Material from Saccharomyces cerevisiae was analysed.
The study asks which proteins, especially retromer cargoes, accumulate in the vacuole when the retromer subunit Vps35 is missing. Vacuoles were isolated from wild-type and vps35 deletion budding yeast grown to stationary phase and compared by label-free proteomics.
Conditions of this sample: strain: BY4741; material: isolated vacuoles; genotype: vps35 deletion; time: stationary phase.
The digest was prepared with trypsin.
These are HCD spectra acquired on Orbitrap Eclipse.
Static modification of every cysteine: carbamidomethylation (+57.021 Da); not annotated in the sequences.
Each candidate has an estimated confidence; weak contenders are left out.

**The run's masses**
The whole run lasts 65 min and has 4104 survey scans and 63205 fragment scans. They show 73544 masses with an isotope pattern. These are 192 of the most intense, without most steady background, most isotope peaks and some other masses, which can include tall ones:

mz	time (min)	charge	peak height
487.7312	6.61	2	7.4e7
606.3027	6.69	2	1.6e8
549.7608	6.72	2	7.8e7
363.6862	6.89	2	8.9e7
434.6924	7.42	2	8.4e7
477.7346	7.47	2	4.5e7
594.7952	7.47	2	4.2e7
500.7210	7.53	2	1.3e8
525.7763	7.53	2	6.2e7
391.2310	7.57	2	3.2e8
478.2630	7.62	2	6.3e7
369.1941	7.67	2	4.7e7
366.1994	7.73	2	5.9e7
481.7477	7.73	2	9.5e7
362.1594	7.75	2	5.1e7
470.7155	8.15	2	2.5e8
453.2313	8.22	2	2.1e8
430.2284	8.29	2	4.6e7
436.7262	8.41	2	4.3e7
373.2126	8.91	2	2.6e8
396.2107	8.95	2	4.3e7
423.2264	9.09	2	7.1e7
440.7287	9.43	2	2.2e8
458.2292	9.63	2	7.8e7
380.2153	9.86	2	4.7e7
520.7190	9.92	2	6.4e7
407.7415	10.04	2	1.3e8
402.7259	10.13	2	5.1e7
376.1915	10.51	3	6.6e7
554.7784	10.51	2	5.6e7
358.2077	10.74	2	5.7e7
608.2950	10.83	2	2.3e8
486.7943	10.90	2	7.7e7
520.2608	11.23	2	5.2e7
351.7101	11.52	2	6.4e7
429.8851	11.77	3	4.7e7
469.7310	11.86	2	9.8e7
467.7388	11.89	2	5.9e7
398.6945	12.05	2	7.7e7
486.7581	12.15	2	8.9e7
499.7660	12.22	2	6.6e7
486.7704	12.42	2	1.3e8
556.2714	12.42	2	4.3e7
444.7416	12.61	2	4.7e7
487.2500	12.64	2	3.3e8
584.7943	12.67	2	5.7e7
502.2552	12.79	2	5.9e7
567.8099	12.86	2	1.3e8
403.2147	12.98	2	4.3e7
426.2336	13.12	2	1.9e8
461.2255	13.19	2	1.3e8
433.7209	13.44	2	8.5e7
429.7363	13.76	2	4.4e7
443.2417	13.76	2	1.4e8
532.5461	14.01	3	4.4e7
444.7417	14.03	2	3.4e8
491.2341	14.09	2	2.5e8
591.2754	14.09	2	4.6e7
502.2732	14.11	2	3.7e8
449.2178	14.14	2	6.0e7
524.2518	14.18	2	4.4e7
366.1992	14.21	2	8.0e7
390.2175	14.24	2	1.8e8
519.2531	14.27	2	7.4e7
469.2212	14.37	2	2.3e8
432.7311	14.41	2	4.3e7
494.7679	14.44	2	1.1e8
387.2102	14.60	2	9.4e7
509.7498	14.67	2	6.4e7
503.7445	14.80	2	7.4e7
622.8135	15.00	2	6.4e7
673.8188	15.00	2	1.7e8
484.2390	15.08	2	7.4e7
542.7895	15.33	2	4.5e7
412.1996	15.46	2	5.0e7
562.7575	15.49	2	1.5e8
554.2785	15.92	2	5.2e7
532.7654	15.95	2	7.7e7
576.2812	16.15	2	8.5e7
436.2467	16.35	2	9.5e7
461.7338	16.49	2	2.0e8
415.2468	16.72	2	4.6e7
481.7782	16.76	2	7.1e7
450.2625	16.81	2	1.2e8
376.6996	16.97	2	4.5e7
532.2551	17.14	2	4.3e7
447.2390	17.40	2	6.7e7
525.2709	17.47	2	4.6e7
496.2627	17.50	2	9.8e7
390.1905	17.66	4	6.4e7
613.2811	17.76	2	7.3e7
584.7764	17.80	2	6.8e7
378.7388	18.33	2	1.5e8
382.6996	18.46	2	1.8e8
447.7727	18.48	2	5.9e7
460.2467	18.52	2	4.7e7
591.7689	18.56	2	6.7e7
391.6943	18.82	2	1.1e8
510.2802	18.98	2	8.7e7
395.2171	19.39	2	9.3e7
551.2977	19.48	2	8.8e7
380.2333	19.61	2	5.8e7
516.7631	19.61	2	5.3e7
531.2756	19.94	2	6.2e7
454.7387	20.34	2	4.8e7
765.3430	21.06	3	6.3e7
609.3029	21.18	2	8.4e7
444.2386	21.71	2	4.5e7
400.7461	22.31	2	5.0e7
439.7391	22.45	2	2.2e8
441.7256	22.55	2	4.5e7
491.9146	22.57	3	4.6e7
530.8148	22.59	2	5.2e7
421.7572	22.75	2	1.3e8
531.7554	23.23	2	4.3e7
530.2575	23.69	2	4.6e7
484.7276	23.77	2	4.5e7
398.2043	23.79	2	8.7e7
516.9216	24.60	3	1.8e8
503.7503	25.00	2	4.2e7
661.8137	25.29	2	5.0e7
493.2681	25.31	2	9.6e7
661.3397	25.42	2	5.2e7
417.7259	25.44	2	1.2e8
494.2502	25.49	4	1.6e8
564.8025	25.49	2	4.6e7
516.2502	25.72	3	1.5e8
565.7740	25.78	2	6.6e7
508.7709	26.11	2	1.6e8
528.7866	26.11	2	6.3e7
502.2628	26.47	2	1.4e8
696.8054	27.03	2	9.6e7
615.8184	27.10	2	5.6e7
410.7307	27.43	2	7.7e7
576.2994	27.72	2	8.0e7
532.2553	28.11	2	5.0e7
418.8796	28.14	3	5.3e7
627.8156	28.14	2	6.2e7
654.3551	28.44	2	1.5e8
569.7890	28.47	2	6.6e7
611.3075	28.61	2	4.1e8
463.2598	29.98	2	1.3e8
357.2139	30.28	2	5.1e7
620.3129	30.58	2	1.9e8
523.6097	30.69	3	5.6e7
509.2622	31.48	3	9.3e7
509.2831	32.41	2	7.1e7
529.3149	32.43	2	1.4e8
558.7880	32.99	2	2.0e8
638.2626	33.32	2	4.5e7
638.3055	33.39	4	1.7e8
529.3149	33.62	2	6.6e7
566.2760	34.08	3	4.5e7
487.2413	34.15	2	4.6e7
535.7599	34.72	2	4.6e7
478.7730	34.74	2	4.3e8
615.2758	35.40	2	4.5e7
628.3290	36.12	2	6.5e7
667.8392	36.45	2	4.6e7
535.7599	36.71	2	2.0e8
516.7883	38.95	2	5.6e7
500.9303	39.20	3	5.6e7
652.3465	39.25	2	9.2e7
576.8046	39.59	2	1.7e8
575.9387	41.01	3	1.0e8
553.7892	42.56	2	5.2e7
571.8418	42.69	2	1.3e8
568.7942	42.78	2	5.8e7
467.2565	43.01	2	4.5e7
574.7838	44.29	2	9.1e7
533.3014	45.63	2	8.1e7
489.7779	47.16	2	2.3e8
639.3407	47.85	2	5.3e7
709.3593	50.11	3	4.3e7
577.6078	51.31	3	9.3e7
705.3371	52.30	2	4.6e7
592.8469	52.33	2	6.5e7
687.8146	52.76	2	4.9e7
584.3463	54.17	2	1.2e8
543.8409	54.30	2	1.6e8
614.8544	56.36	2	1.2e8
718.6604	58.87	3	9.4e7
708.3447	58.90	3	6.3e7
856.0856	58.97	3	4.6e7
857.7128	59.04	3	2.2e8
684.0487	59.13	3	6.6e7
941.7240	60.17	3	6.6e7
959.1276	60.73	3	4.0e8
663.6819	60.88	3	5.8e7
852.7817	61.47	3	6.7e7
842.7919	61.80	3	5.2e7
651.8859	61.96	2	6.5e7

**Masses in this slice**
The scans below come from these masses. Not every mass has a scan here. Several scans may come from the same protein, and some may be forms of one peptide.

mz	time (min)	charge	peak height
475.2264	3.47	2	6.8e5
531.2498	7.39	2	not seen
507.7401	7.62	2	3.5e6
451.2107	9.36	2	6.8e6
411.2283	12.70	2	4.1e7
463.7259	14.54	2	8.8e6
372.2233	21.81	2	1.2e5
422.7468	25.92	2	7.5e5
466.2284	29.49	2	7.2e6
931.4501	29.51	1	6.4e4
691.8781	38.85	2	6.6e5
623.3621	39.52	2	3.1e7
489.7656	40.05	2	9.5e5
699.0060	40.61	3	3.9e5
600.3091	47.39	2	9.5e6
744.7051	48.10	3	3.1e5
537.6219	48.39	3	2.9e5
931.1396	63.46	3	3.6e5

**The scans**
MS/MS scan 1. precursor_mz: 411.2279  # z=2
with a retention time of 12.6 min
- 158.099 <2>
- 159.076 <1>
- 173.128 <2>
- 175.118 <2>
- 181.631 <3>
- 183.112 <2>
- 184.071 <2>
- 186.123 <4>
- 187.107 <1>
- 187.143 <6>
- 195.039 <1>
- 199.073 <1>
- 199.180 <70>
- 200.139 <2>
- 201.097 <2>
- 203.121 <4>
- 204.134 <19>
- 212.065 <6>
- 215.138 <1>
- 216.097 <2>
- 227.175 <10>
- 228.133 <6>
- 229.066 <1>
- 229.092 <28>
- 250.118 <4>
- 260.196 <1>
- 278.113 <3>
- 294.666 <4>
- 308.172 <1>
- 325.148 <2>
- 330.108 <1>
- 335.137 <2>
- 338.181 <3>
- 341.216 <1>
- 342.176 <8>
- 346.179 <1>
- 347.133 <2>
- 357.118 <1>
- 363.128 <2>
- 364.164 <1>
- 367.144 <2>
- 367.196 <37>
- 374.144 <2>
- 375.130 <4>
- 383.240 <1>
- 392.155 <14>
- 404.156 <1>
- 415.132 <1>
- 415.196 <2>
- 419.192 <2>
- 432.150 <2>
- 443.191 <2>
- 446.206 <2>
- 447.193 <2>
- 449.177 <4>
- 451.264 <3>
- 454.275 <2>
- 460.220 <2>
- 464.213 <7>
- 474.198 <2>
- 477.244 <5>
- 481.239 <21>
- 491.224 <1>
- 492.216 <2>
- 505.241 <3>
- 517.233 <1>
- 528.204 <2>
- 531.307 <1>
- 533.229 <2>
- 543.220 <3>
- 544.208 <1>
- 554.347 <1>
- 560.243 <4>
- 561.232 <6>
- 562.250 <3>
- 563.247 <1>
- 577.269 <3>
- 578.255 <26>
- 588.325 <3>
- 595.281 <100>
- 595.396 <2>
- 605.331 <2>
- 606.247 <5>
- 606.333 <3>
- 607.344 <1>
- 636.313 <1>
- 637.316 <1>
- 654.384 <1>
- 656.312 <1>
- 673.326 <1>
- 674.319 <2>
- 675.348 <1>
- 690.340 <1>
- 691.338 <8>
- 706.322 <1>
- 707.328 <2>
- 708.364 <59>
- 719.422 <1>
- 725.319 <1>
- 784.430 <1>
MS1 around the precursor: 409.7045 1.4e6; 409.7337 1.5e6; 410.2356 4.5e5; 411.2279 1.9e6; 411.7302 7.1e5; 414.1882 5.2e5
Fragment ions: {"y2 +GK": 204.13, "y3 +Y": 367.20, "y4 +N": 481.24, "y5 +N": 595.28, "y6 +L": 708.36, "b2 +LL": 227.18, "b3 +N": 341.22, "b6 +NYG": 675.35, "y2-H2O": 186.12, "y2-NH3": 187.11, "y4-NH3": 464.21, "y5-NH3": 578.26, "y6-NH3": 691.34, "a2": 199.18, "int(LN-CO)": 200.14, "int(NN-CO)": 201.10, "int(LN)": 228.13, "int(NN)": 229.09, "int(NY-CO)": 250.12, "int(NY)": 278.11, "int(NYG)": 335.14, "int(LNN)": 342.18, "int(NNY)": 392.16, "int(NNYG)": 449.18, "int(LNNY)": 505.24}
Candidate sequences:
1) LLNNYGK (confidence 99%)
Source protein: Metal resistance protein YCF1 (YCF1, P39109)

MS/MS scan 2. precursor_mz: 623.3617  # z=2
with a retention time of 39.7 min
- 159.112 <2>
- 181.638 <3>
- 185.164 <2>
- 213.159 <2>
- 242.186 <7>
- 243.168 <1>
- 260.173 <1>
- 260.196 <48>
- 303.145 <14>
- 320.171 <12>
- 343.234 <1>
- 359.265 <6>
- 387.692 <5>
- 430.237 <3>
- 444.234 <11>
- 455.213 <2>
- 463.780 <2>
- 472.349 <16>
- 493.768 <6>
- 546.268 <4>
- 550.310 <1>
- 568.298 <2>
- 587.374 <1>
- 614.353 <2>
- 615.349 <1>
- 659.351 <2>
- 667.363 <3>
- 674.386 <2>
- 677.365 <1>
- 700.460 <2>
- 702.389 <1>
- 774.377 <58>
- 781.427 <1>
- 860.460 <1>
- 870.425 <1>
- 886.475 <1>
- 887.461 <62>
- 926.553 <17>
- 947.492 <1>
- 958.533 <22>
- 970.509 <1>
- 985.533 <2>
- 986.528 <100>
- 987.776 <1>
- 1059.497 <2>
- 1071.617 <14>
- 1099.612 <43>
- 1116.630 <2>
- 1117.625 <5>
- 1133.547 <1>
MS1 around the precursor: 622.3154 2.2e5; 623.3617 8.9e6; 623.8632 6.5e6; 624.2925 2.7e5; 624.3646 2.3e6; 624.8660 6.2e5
Fragment ions: {"y2 +LK": 260.20, "y3 +V": 359.27, "y4 +L": 472.35, "y5 +D": 587.37, "y6 +L": 700.46, "y8 +PE": 926.55, "y8++": 463.78, "b2 +YR": 320.17, "b4 +PE": 546.27, "b5 +L": 659.35, "b6 +D": 774.38, "b6++": 387.69, "b7 +L": 887.46, "b7++": 444.23, "b8 +V": 986.53, "b8++": 493.77, "b9 +L": 1099.61, "b9++": 550.31, "y2-H2O": 242.19, "y2-NH3": 243.17, "b2-NH3": 303.15, "a8": 958.53, "a9": 1071.62, "parent-H2O++": 614.35, "int(LV-CO)": 185.16, "int(LV)": 213.16, "int(PELD)": 455.21, "int(PELDL)": 568.30, "int(PELDLV)": 667.36}
Candidate sequences:
1) YRPELDLVLK (confidence 99%)
Source protein: Metal resistance protein YCF1 (YCF1, P39109)

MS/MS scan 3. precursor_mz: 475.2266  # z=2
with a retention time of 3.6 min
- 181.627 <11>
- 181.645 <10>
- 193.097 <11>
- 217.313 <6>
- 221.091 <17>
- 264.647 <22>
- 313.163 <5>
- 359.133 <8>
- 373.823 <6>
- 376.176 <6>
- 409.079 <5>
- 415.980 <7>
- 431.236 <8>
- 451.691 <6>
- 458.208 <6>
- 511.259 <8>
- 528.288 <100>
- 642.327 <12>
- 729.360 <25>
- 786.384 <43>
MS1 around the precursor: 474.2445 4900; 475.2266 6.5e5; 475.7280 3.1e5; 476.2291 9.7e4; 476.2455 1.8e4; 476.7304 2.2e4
Fragment ions: {"y4": 431.24, "y5 +P": 528.29, "y5++": 264.65, "y6 +N": 642.33, "y7 +S": 729.36, "y8 +G": 786.38, "b2 +YG": 221.09, "y5-NH3": 511.26, "a2": 193.10}
Candidate sequences:
1) YGSNPNAAR (confidence 99%)
Source protein: Metal resistance protein YCF1 (YCF1, P39109)

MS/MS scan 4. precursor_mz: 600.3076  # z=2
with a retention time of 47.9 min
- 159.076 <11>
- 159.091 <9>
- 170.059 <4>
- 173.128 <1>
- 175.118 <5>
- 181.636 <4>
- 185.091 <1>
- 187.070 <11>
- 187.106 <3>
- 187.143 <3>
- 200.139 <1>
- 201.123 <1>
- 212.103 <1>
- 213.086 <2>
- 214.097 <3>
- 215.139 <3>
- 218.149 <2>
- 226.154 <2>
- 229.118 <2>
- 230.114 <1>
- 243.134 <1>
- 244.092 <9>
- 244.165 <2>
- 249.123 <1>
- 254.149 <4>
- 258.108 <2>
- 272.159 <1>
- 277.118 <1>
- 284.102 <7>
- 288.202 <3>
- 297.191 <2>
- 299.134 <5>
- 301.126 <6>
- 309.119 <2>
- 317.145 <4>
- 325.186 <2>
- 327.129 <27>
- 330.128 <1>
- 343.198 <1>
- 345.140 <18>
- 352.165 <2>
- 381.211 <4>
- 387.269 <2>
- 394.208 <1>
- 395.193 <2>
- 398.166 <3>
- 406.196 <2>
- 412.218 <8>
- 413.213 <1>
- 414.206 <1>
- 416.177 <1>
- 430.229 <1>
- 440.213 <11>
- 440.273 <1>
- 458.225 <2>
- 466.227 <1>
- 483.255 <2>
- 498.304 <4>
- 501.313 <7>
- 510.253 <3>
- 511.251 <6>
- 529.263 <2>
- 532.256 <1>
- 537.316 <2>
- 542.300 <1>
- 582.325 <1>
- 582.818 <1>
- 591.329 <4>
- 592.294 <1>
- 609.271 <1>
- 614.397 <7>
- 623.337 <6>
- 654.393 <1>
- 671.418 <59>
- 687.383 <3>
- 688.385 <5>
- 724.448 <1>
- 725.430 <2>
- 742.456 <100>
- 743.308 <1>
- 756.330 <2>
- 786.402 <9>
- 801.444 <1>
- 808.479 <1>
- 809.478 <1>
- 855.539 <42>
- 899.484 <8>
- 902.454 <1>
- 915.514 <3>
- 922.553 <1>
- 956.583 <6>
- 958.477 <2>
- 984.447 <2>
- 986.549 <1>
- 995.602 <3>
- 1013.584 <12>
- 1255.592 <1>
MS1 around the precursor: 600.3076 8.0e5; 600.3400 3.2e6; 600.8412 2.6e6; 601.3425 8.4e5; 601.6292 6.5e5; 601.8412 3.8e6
Fragment ions: {"y2 +AK": 218.15, "y3 +Y": 381.21, "y4 +E": 510.25, "y5 +L": 623.34, "y6 +Y": 786.40, "y7 +I": 899.48, "b2 +WN": 301.13, "y2-H2O": 200.14, "y2-NH3": 201.12, "b2-NH3": 284.10, "immonium W": 159.09}
Candidate sequences:
1) WNIYLEYAK (confidence 90%)
Source protein: Metal resistance protein YCF1 (YCF1, P39109)

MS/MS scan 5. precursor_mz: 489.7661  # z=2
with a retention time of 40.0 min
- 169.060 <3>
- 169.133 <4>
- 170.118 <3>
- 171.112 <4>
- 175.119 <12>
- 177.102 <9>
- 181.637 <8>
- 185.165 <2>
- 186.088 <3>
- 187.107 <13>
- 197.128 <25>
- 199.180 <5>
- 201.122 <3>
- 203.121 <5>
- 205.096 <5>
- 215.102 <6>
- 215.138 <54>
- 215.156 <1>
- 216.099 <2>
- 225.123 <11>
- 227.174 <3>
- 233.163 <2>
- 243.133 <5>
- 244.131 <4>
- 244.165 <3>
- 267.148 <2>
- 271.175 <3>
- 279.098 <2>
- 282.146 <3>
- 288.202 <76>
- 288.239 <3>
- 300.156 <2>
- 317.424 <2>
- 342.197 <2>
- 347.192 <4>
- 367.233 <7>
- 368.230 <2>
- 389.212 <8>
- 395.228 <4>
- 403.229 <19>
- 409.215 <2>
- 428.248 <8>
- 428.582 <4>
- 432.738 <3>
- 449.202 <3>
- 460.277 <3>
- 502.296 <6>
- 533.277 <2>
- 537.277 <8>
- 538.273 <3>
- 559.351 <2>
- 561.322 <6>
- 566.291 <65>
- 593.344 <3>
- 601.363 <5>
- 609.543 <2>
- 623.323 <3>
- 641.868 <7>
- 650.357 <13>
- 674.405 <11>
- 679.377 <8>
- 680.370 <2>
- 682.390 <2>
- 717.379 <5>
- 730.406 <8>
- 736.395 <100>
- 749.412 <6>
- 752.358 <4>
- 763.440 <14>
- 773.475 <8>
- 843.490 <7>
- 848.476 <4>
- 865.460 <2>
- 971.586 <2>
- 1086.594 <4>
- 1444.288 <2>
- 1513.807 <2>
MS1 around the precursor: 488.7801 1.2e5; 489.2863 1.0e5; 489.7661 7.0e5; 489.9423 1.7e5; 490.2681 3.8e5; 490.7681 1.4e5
Fragment ions: {"y1 +R": 175.12, "y2 +L": 288.20, "y3 +D": 403.23, "y4 +Y": 566.29, "y5 +L": 679.38, "y6 +G": 736.40, "b2 +EI": 243.13, "b3 +G": 300.16, "y2-NH3": 271.18, "b2-H2O": 225.12, "b3-H2O": 282.15, "b4-H2O": 395.23, "a2": 215.14, "int(IG)": 171.11, "int(YD)": 279.10, "int(GLYD)": 449.20}
Candidate sequences:
1) EIGLYDLR (confidence 99%)
Source protein: Metal resistance protein YCF1 (YCF1, P39109)

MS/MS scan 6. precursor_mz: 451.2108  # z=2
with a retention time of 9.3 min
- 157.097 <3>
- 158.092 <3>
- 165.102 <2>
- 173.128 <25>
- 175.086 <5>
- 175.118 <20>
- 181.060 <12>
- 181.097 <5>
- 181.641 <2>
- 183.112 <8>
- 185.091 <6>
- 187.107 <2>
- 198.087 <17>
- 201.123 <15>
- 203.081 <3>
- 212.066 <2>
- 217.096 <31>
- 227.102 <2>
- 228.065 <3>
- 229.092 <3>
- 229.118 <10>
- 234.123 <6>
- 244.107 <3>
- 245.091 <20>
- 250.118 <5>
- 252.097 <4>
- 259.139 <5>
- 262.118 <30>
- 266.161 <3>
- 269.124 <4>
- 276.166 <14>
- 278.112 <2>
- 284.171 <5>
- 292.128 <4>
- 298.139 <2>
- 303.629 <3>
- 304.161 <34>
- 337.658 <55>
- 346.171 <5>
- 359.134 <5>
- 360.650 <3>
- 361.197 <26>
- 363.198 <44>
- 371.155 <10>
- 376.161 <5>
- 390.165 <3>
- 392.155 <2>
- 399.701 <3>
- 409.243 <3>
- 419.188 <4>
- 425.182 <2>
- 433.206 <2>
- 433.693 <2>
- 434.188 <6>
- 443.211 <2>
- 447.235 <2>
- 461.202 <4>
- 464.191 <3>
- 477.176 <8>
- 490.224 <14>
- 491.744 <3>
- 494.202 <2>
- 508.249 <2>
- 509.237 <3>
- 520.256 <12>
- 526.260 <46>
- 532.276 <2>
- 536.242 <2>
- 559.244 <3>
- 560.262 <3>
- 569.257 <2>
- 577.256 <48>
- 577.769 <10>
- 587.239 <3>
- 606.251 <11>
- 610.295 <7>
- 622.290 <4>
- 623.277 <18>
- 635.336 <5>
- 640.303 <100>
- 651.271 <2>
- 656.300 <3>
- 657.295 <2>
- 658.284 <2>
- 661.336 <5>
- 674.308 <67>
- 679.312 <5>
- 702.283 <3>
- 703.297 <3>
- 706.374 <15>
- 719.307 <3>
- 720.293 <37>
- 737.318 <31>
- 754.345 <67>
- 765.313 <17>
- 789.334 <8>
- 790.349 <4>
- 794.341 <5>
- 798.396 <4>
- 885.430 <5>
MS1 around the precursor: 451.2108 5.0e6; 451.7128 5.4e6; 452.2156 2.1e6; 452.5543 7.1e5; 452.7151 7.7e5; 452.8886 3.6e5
Fragment ions: {"y1 +R": 175.12, "y2 +T": 276.17, "y3 +S": 363.20, "y4 +Y": 526.26, "y5 +N": 640.30, "y6 +N": 754.35, "b2 +FN": 262.12, "b3 +N": 376.16, "y1-NH3": 158.09, "y2-NH3": 259.14, "y3-NH3": 346.17, "y4-H2O": 508.25, "y4-NH3": 509.24, "y5-H2O": 622.29, "y5-NH3": 623.28, "y6-NH3": 737.32, "b2-H2O": 244.11, "b2-NH3": 245.09, "b3-NH3": 359.13, "a2": 234.12, "int(NNY)": 392.16}
Candidate sequences:
1) FNNYSTR (confidence 99%)
Source protein: Metal resistance protein YCF1 (YCF1, P39109)
Looks chimeric with: IDPSADER [z=2] - b2 229.12, y2 304.16, y3 419.19, y4 490.22, y5 577.26, y6 674.31, y7 789.33

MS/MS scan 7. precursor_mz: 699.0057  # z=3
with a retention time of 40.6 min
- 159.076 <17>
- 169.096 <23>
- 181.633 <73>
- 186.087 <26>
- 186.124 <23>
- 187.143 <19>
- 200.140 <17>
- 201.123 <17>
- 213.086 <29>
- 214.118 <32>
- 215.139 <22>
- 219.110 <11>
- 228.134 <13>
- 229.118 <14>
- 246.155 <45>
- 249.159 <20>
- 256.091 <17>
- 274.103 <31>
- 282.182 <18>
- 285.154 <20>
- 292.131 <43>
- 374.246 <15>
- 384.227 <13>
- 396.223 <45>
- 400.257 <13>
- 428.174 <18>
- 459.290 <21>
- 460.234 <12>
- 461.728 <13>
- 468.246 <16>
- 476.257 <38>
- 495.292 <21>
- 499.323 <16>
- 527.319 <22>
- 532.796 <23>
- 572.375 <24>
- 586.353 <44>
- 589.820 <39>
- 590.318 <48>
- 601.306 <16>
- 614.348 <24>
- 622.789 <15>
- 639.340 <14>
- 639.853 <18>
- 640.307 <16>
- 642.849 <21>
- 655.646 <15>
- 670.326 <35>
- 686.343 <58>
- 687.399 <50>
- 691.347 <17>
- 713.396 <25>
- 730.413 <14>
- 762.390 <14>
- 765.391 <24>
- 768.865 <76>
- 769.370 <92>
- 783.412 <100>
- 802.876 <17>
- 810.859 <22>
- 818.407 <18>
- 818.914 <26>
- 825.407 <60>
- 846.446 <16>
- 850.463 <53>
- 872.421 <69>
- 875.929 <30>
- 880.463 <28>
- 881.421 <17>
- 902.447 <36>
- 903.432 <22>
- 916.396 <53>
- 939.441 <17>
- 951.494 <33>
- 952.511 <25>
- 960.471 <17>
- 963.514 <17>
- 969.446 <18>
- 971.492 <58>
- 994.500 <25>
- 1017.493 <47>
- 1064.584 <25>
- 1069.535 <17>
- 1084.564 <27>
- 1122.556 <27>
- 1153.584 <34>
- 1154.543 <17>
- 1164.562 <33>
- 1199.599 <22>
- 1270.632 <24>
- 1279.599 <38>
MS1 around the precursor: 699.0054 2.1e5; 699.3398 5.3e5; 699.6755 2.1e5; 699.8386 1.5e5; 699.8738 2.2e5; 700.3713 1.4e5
Fragment ions: {"y3 +AKR": 374.25, "y6 +ENI": 730.41, "y8 +DD": 960.47, "y9 +G": 1017.49, "y10 +F": 1164.56, "y14++": 768.87, "y15++ +L": 825.41, "y16++ +T": 875.93, "b2 +AS": 159.08, "b3 +D": 274.10, "y6-NH3": 713.40, "y17-H2O++": 902.45, "b3-H2O": 256.09, "b5-H2O": 428.17, "y14++ M+1": 769.37}
Candidate sequences:
1) ASDATLGSIDFGDDENIAKR (confidence 90%)
Source protein: Metal resistance protein YCF1 (YCF1, P39109)
Looks chimeric with: KADIVWPDLDAR [z=2] - b2 200.14, y2 246.16, b5 527.32, y6 686.34, y7 872.42, y8 971.49, b10 1153.58, y10 1199.60, y11 1270.63

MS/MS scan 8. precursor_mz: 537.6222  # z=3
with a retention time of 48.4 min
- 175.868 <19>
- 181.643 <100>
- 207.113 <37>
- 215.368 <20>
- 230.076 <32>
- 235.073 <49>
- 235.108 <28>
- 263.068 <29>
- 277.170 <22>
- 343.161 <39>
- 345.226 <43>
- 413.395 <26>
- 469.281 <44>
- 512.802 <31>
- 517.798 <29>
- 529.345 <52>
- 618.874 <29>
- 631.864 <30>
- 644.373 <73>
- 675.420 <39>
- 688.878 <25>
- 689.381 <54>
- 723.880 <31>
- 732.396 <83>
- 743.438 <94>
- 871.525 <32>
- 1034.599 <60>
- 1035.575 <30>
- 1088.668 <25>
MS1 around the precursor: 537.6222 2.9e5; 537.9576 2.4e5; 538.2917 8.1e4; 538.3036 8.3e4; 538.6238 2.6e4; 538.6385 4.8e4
Fragment ions: {"y3 +LGR": 345.23, "y5 +AL": 529.35, "y6 +D": 644.37, "y7 +V": 743.44, "y8 +K": 871.53, "y9 +Y": 1034.60, "y9++": 517.80, "y11++ +DI": 631.86, "y12++ +N": 688.88, "y13++ +S": 732.40, "b2 +FS": 235.11, "y13-NH3++": 723.88, "a2": 207.11, "int(ND)": 230.08, "int(NDI)": 343.16}
Candidate sequences:
1) FSNDIYKVDALLGR (confidence 99%)
Source protein: Metal resistance protein YCF1 (YCF1, P39109)

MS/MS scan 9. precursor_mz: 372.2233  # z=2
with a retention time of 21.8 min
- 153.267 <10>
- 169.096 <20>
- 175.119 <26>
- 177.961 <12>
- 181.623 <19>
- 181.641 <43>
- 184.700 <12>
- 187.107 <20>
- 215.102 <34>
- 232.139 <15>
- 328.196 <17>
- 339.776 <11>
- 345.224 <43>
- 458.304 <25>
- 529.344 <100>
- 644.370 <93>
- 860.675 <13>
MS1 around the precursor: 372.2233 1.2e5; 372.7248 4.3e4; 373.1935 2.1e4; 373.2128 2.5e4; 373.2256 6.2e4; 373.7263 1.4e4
Against scan 8, this peptide measures about 867.41 Da lighter. Shared peaks include scan 8's y3, y5 and y6.
Fragment ions: {"y1 +R": 175.12, "y2 +G": 232.14, "y3 +L": 345.22, "y4 +L": 458.30, "y5 +A": 529.34, "y6 +D": 644.37, "b2 +VD": 215.10, "y3-NH3": 328.20, "a2": 187.11}
Candidate sequences:
1) VDALLGR (confidence 99%)
Source protein: Metal resistance protein YCF1 (YCF1, P39109)

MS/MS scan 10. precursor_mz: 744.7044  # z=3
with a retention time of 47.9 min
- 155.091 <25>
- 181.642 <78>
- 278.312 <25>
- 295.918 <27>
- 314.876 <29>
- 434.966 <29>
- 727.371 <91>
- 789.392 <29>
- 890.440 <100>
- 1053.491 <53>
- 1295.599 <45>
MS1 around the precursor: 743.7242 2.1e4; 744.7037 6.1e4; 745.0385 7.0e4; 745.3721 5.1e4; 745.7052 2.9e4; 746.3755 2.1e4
Fragment ions: {"y6": 789.39, "y7 +T": 890.44, "y8 +Y": 1053.49, "y10 +NQ": 1295.60, "b6": 727.37}
Candidate sequences:
1) VRENIDPINQYTDEAIWR (confidence 90%)
Source protein: Metal resistance protein YCF1 (YCF1, P39109)

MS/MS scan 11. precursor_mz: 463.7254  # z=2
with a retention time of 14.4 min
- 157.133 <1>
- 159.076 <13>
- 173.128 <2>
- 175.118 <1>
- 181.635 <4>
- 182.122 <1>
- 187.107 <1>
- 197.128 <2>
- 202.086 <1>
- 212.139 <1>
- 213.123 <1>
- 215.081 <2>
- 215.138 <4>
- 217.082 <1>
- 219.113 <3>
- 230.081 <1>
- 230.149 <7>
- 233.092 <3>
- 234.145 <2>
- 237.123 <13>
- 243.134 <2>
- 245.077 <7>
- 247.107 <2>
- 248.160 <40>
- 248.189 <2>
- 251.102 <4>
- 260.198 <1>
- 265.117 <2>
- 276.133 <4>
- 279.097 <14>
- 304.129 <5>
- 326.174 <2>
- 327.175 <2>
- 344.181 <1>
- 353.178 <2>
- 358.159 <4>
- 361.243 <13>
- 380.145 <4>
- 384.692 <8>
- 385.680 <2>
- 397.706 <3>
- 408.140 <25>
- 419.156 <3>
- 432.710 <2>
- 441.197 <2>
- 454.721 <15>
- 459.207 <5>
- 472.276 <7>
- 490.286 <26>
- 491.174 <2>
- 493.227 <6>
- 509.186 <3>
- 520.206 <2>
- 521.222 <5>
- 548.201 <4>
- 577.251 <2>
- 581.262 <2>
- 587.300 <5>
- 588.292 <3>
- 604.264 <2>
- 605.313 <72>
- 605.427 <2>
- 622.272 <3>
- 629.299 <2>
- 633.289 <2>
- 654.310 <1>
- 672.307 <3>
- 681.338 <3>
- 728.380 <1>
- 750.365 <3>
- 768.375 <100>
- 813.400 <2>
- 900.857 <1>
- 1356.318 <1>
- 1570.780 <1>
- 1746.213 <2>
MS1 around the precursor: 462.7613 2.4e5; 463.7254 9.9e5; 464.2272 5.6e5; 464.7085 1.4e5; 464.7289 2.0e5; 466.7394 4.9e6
Fragment ions: {"y2 +TK": 248.16, "y3 +I": 361.24, "y4 +E": 490.29, "y5 +D": 605.31, "y6 +Y": 768.38, "y6++": 384.69, "b2 +GT": 159.08, "y2-H2O": 230.15, "y4-H2O": 472.28, "y5-H2O": 587.30, "y5-NH3": 588.29, "y6-H2O": 750.37, "b3-H2O": 304.13, "b4-H2O": 419.16, "b5-H2O": 548.20, "parent-H2O++": 454.72, "int(IT-H2O)": 197.13, "int(IT)": 215.14, "int(DE-CO)": 217.08, "int(TY-CO)": 237.12, "int(EI)": 243.13, "int(DE)": 245.08, "int(TY-H2O)": 247.11, "int(YD-CO)": 251.10, "int(TY)": 265.12, "int(YD)": 279.10, "int(EIT)": 344.18, "int(DEI)": 358.16, "int(TYD)": 380.15, "int(YDE)": 408.14, "int(DEIT)": 459.21, "int(TYDE)": 509.19, "int(YDEI)": 521.22}
Candidate sequences:
1) GTYDEITK (confidence 99%)
Source protein: Metal resistance protein YCF1 (YCF1, P39109)

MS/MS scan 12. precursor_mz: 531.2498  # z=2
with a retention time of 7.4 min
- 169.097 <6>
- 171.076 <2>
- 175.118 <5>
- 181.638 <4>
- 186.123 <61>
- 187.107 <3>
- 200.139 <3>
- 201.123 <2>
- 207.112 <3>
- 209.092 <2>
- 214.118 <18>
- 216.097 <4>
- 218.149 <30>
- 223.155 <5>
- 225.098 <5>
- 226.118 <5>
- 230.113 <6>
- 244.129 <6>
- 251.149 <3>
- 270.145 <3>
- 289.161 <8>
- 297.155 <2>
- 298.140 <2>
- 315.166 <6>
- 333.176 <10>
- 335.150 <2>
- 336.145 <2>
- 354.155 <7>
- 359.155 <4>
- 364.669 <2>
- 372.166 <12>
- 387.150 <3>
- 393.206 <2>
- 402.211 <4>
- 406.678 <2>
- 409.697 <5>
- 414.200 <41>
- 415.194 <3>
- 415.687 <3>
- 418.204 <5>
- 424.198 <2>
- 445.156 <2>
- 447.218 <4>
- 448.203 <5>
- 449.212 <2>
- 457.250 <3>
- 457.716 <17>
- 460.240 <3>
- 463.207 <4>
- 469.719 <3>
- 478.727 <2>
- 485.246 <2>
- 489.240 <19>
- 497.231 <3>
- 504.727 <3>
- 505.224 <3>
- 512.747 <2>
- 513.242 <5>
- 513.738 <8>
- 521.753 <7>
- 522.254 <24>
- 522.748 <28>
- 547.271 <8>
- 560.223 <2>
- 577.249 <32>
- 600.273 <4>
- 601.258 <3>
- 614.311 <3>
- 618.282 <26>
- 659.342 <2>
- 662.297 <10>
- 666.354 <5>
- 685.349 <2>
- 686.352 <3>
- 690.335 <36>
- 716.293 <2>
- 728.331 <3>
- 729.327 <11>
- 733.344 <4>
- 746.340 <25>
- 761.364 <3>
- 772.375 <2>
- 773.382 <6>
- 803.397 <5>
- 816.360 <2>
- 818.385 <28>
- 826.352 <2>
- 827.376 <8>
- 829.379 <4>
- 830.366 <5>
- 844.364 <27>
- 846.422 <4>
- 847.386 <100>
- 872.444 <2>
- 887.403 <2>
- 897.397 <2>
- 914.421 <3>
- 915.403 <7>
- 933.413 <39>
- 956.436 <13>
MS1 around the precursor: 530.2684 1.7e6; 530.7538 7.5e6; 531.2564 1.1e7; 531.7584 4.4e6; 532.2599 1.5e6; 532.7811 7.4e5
Fragment ions: {"y1 +R": 175.12, "y2 +C": 335.15, "y3 +Q": 463.21, "y4 +N": 577.25, "y5 +I": 690.34, "y6++ +H": 414.20, "y7 +S": 914.42, "y7++": 457.72, "b3 +FSH": 372.17, "b4 +I": 485.25, "y4-NH3": 560.22, "y7-NH3": 897.40, "b3-H2O": 354.16, "a2": 207.11}
Candidate sequences:
1) FSHINQCR (confidence 99%)
Source protein: Metal resistance protein YCF1 (YCF1, P39109)

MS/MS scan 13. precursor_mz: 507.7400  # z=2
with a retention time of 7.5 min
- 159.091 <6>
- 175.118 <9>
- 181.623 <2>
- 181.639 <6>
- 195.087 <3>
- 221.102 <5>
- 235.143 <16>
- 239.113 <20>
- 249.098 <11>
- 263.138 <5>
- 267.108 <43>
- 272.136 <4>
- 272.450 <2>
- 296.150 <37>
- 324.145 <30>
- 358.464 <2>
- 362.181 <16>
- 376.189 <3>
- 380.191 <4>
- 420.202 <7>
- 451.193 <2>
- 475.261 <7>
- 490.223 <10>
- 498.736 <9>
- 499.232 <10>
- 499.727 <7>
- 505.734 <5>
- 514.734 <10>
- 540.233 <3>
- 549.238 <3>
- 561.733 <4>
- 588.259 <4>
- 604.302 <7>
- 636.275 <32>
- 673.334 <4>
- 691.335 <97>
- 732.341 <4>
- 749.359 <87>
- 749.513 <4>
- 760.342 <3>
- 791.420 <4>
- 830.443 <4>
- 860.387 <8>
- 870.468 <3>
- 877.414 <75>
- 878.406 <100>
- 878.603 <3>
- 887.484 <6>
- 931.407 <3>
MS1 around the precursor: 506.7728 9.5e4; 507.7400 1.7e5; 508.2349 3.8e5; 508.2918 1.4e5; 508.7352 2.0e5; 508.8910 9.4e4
Fragment ions: {"y1 +R": 175.12, "y3 +NS": 376.19, "y4 +V": 475.26, "y5 +E": 604.30, "y6 +S": 691.34, "y7 +W": 877.41, "b2 +HW": 324.15, "y7-NH3": 860.39, "a2": 296.15, "parent-H2O++": 498.74, "immonium W": 159.09}
Candidate sequences:
1) HWSEVNSR (confidence 99%)
Source protein: Metal resistance protein YCF1 (YCF1, P39109)

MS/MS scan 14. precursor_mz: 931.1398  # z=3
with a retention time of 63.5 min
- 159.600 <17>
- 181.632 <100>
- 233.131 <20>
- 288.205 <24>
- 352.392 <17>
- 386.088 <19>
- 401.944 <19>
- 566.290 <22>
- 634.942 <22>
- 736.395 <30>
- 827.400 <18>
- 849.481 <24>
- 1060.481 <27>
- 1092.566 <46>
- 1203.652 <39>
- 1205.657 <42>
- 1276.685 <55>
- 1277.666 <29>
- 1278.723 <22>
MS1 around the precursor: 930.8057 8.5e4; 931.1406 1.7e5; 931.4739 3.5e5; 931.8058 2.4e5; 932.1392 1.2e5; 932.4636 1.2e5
Compared with scan 5, this peptide measures about 1812.88 Da heavier. The peaks in common include scan 5's y2, y4 and y6.
Fragment ions: {"y2 +LR": 288.21, "y4 +YD": 566.29, "y6 +GL": 736.40, "y7 +I": 849.48, "y9 +NE": 1092.57, "y10 +I": 1205.66, "y11 +A": 1276.69, "b10": 1060.48, "a2": 233.13}
Candidate sequences:
1) M[Oxidation]IEASEGNIVIDNIAINEIGLYDLR (confidence 90%)
Source protein: Metal resistance protein YCF1 (YCF1, P39109)

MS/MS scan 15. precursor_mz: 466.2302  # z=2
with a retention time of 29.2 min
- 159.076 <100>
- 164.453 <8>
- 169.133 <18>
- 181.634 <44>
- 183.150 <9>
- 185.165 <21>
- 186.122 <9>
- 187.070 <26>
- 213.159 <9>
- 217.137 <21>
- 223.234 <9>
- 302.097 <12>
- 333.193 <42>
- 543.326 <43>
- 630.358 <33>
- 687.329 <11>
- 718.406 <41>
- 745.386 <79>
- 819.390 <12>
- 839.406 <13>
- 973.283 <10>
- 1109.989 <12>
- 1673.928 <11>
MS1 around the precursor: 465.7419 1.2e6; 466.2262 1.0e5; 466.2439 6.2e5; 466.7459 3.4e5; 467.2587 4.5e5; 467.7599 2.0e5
Fragment ions: {"y2 +WK": 333.19, "y4 +PL": 543.33, "y5 +S": 630.36, "y6 +D": 745.39, "b2 +DA": 187.07, "b3 +D": 302.10, "a2": 159.08}
Candidate sequences:
1) DADSPLWK (confidence 99%)
Source protein: Metal resistance protein YCF1 (YCF1, P39109)

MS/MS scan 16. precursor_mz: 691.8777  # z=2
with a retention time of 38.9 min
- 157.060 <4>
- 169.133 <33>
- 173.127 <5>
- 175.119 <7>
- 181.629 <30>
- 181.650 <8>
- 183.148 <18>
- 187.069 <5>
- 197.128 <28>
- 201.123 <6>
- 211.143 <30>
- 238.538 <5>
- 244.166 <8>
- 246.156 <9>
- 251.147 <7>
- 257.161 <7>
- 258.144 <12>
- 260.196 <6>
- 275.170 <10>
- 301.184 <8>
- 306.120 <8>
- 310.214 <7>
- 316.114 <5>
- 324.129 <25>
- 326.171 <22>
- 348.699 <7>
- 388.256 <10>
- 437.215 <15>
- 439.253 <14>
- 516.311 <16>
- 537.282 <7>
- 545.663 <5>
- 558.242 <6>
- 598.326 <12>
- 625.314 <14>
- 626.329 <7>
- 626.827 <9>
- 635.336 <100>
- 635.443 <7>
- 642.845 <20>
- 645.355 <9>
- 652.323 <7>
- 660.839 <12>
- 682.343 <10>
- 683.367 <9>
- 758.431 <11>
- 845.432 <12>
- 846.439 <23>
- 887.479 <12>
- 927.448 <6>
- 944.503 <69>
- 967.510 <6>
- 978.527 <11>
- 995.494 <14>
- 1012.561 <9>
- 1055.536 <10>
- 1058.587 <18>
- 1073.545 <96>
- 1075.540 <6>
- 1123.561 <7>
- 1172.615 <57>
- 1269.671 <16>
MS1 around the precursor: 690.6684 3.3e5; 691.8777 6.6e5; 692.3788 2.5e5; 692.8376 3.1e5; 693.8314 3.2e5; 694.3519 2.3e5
Fragment ions: {"y2 +QK": 275.17, "y3 +L": 388.26, "y4 +Q": 516.31, "y5 +E": 645.36, "y6 +L": 758.43, "y7 +E": 887.48, "y8 +G": 944.50, "y9 +E": 1073.55, "y9++": 537.28, "y10 +V": 1172.62, "y11 +P": 1269.67, "y11++": 635.34, "b2 +IP": 211.14, "b3 +V": 310.21, "b4 +E": 439.25, "b6 +GE": 625.31, "b9 +LEQ": 995.49, "y2-H2O": 257.16, "y2-NH3": 258.14, "y9-H2O": 1055.54, "y11-H2O++": 626.33, "y11-NH3++": 626.83, "a2": 183.15, "a9": 967.51, "parent-NH3++": 683.37, "int(PV-CO)": 169.13, "int(PV)": 197.13, "int(EGE)": 316.11, "int(PVE)": 326.17}
Candidate sequences:
1) IPVEGELEQLQK (confidence 99%)
Source protein: Metal resistance protein YCF1 (YCF1, P39109)

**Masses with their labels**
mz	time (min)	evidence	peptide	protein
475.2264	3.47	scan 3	YGSNPNAAR	YCF1
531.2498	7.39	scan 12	FSHINQCR	YCF1
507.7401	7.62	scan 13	HWSEVNSR	YCF1
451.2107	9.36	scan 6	FNNYSTR	YCF1
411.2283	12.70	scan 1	LLNNYGK	YCF1
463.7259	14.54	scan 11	GTYDEITK	YCF1
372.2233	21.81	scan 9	VDALLGR	YCF1
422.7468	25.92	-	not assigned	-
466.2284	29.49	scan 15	DADSPLWK	YCF1
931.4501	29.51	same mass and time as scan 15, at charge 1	DADSPLWK	YCF1
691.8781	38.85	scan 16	IPVEGELEQLQK	YCF1
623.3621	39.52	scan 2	YRPELDLVLK	YCF1
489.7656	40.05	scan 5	EIGLYDLR	YCF1
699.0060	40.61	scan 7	ASDATLGSIDFGDDENIAKR	YCF1
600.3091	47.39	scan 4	WNIYLEYAK	YCF1
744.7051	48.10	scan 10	VRENIDPINQYTDEAIWR	YCF1
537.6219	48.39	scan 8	FSNDIYKVDALLGR	YCF1
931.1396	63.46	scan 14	M[Oxidation]IEASEGNIVIDNIAINEIGLYDLR	YCF1

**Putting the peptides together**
- Scans 1, 2, 3, 4, 5, 6, 7, 8, 9, 10, 11, 12, 13, 14, 15 and 16: 16 peptides of Metal resistance protein YCF1 (YCF1, P39109). These scans cover residues 835-857, 879-890, 907-926, 936-944, 974-990, 1053-1066, 1151-1158, 1274-1290, 1322-1346 and 1363-1380 of its 1515 residues.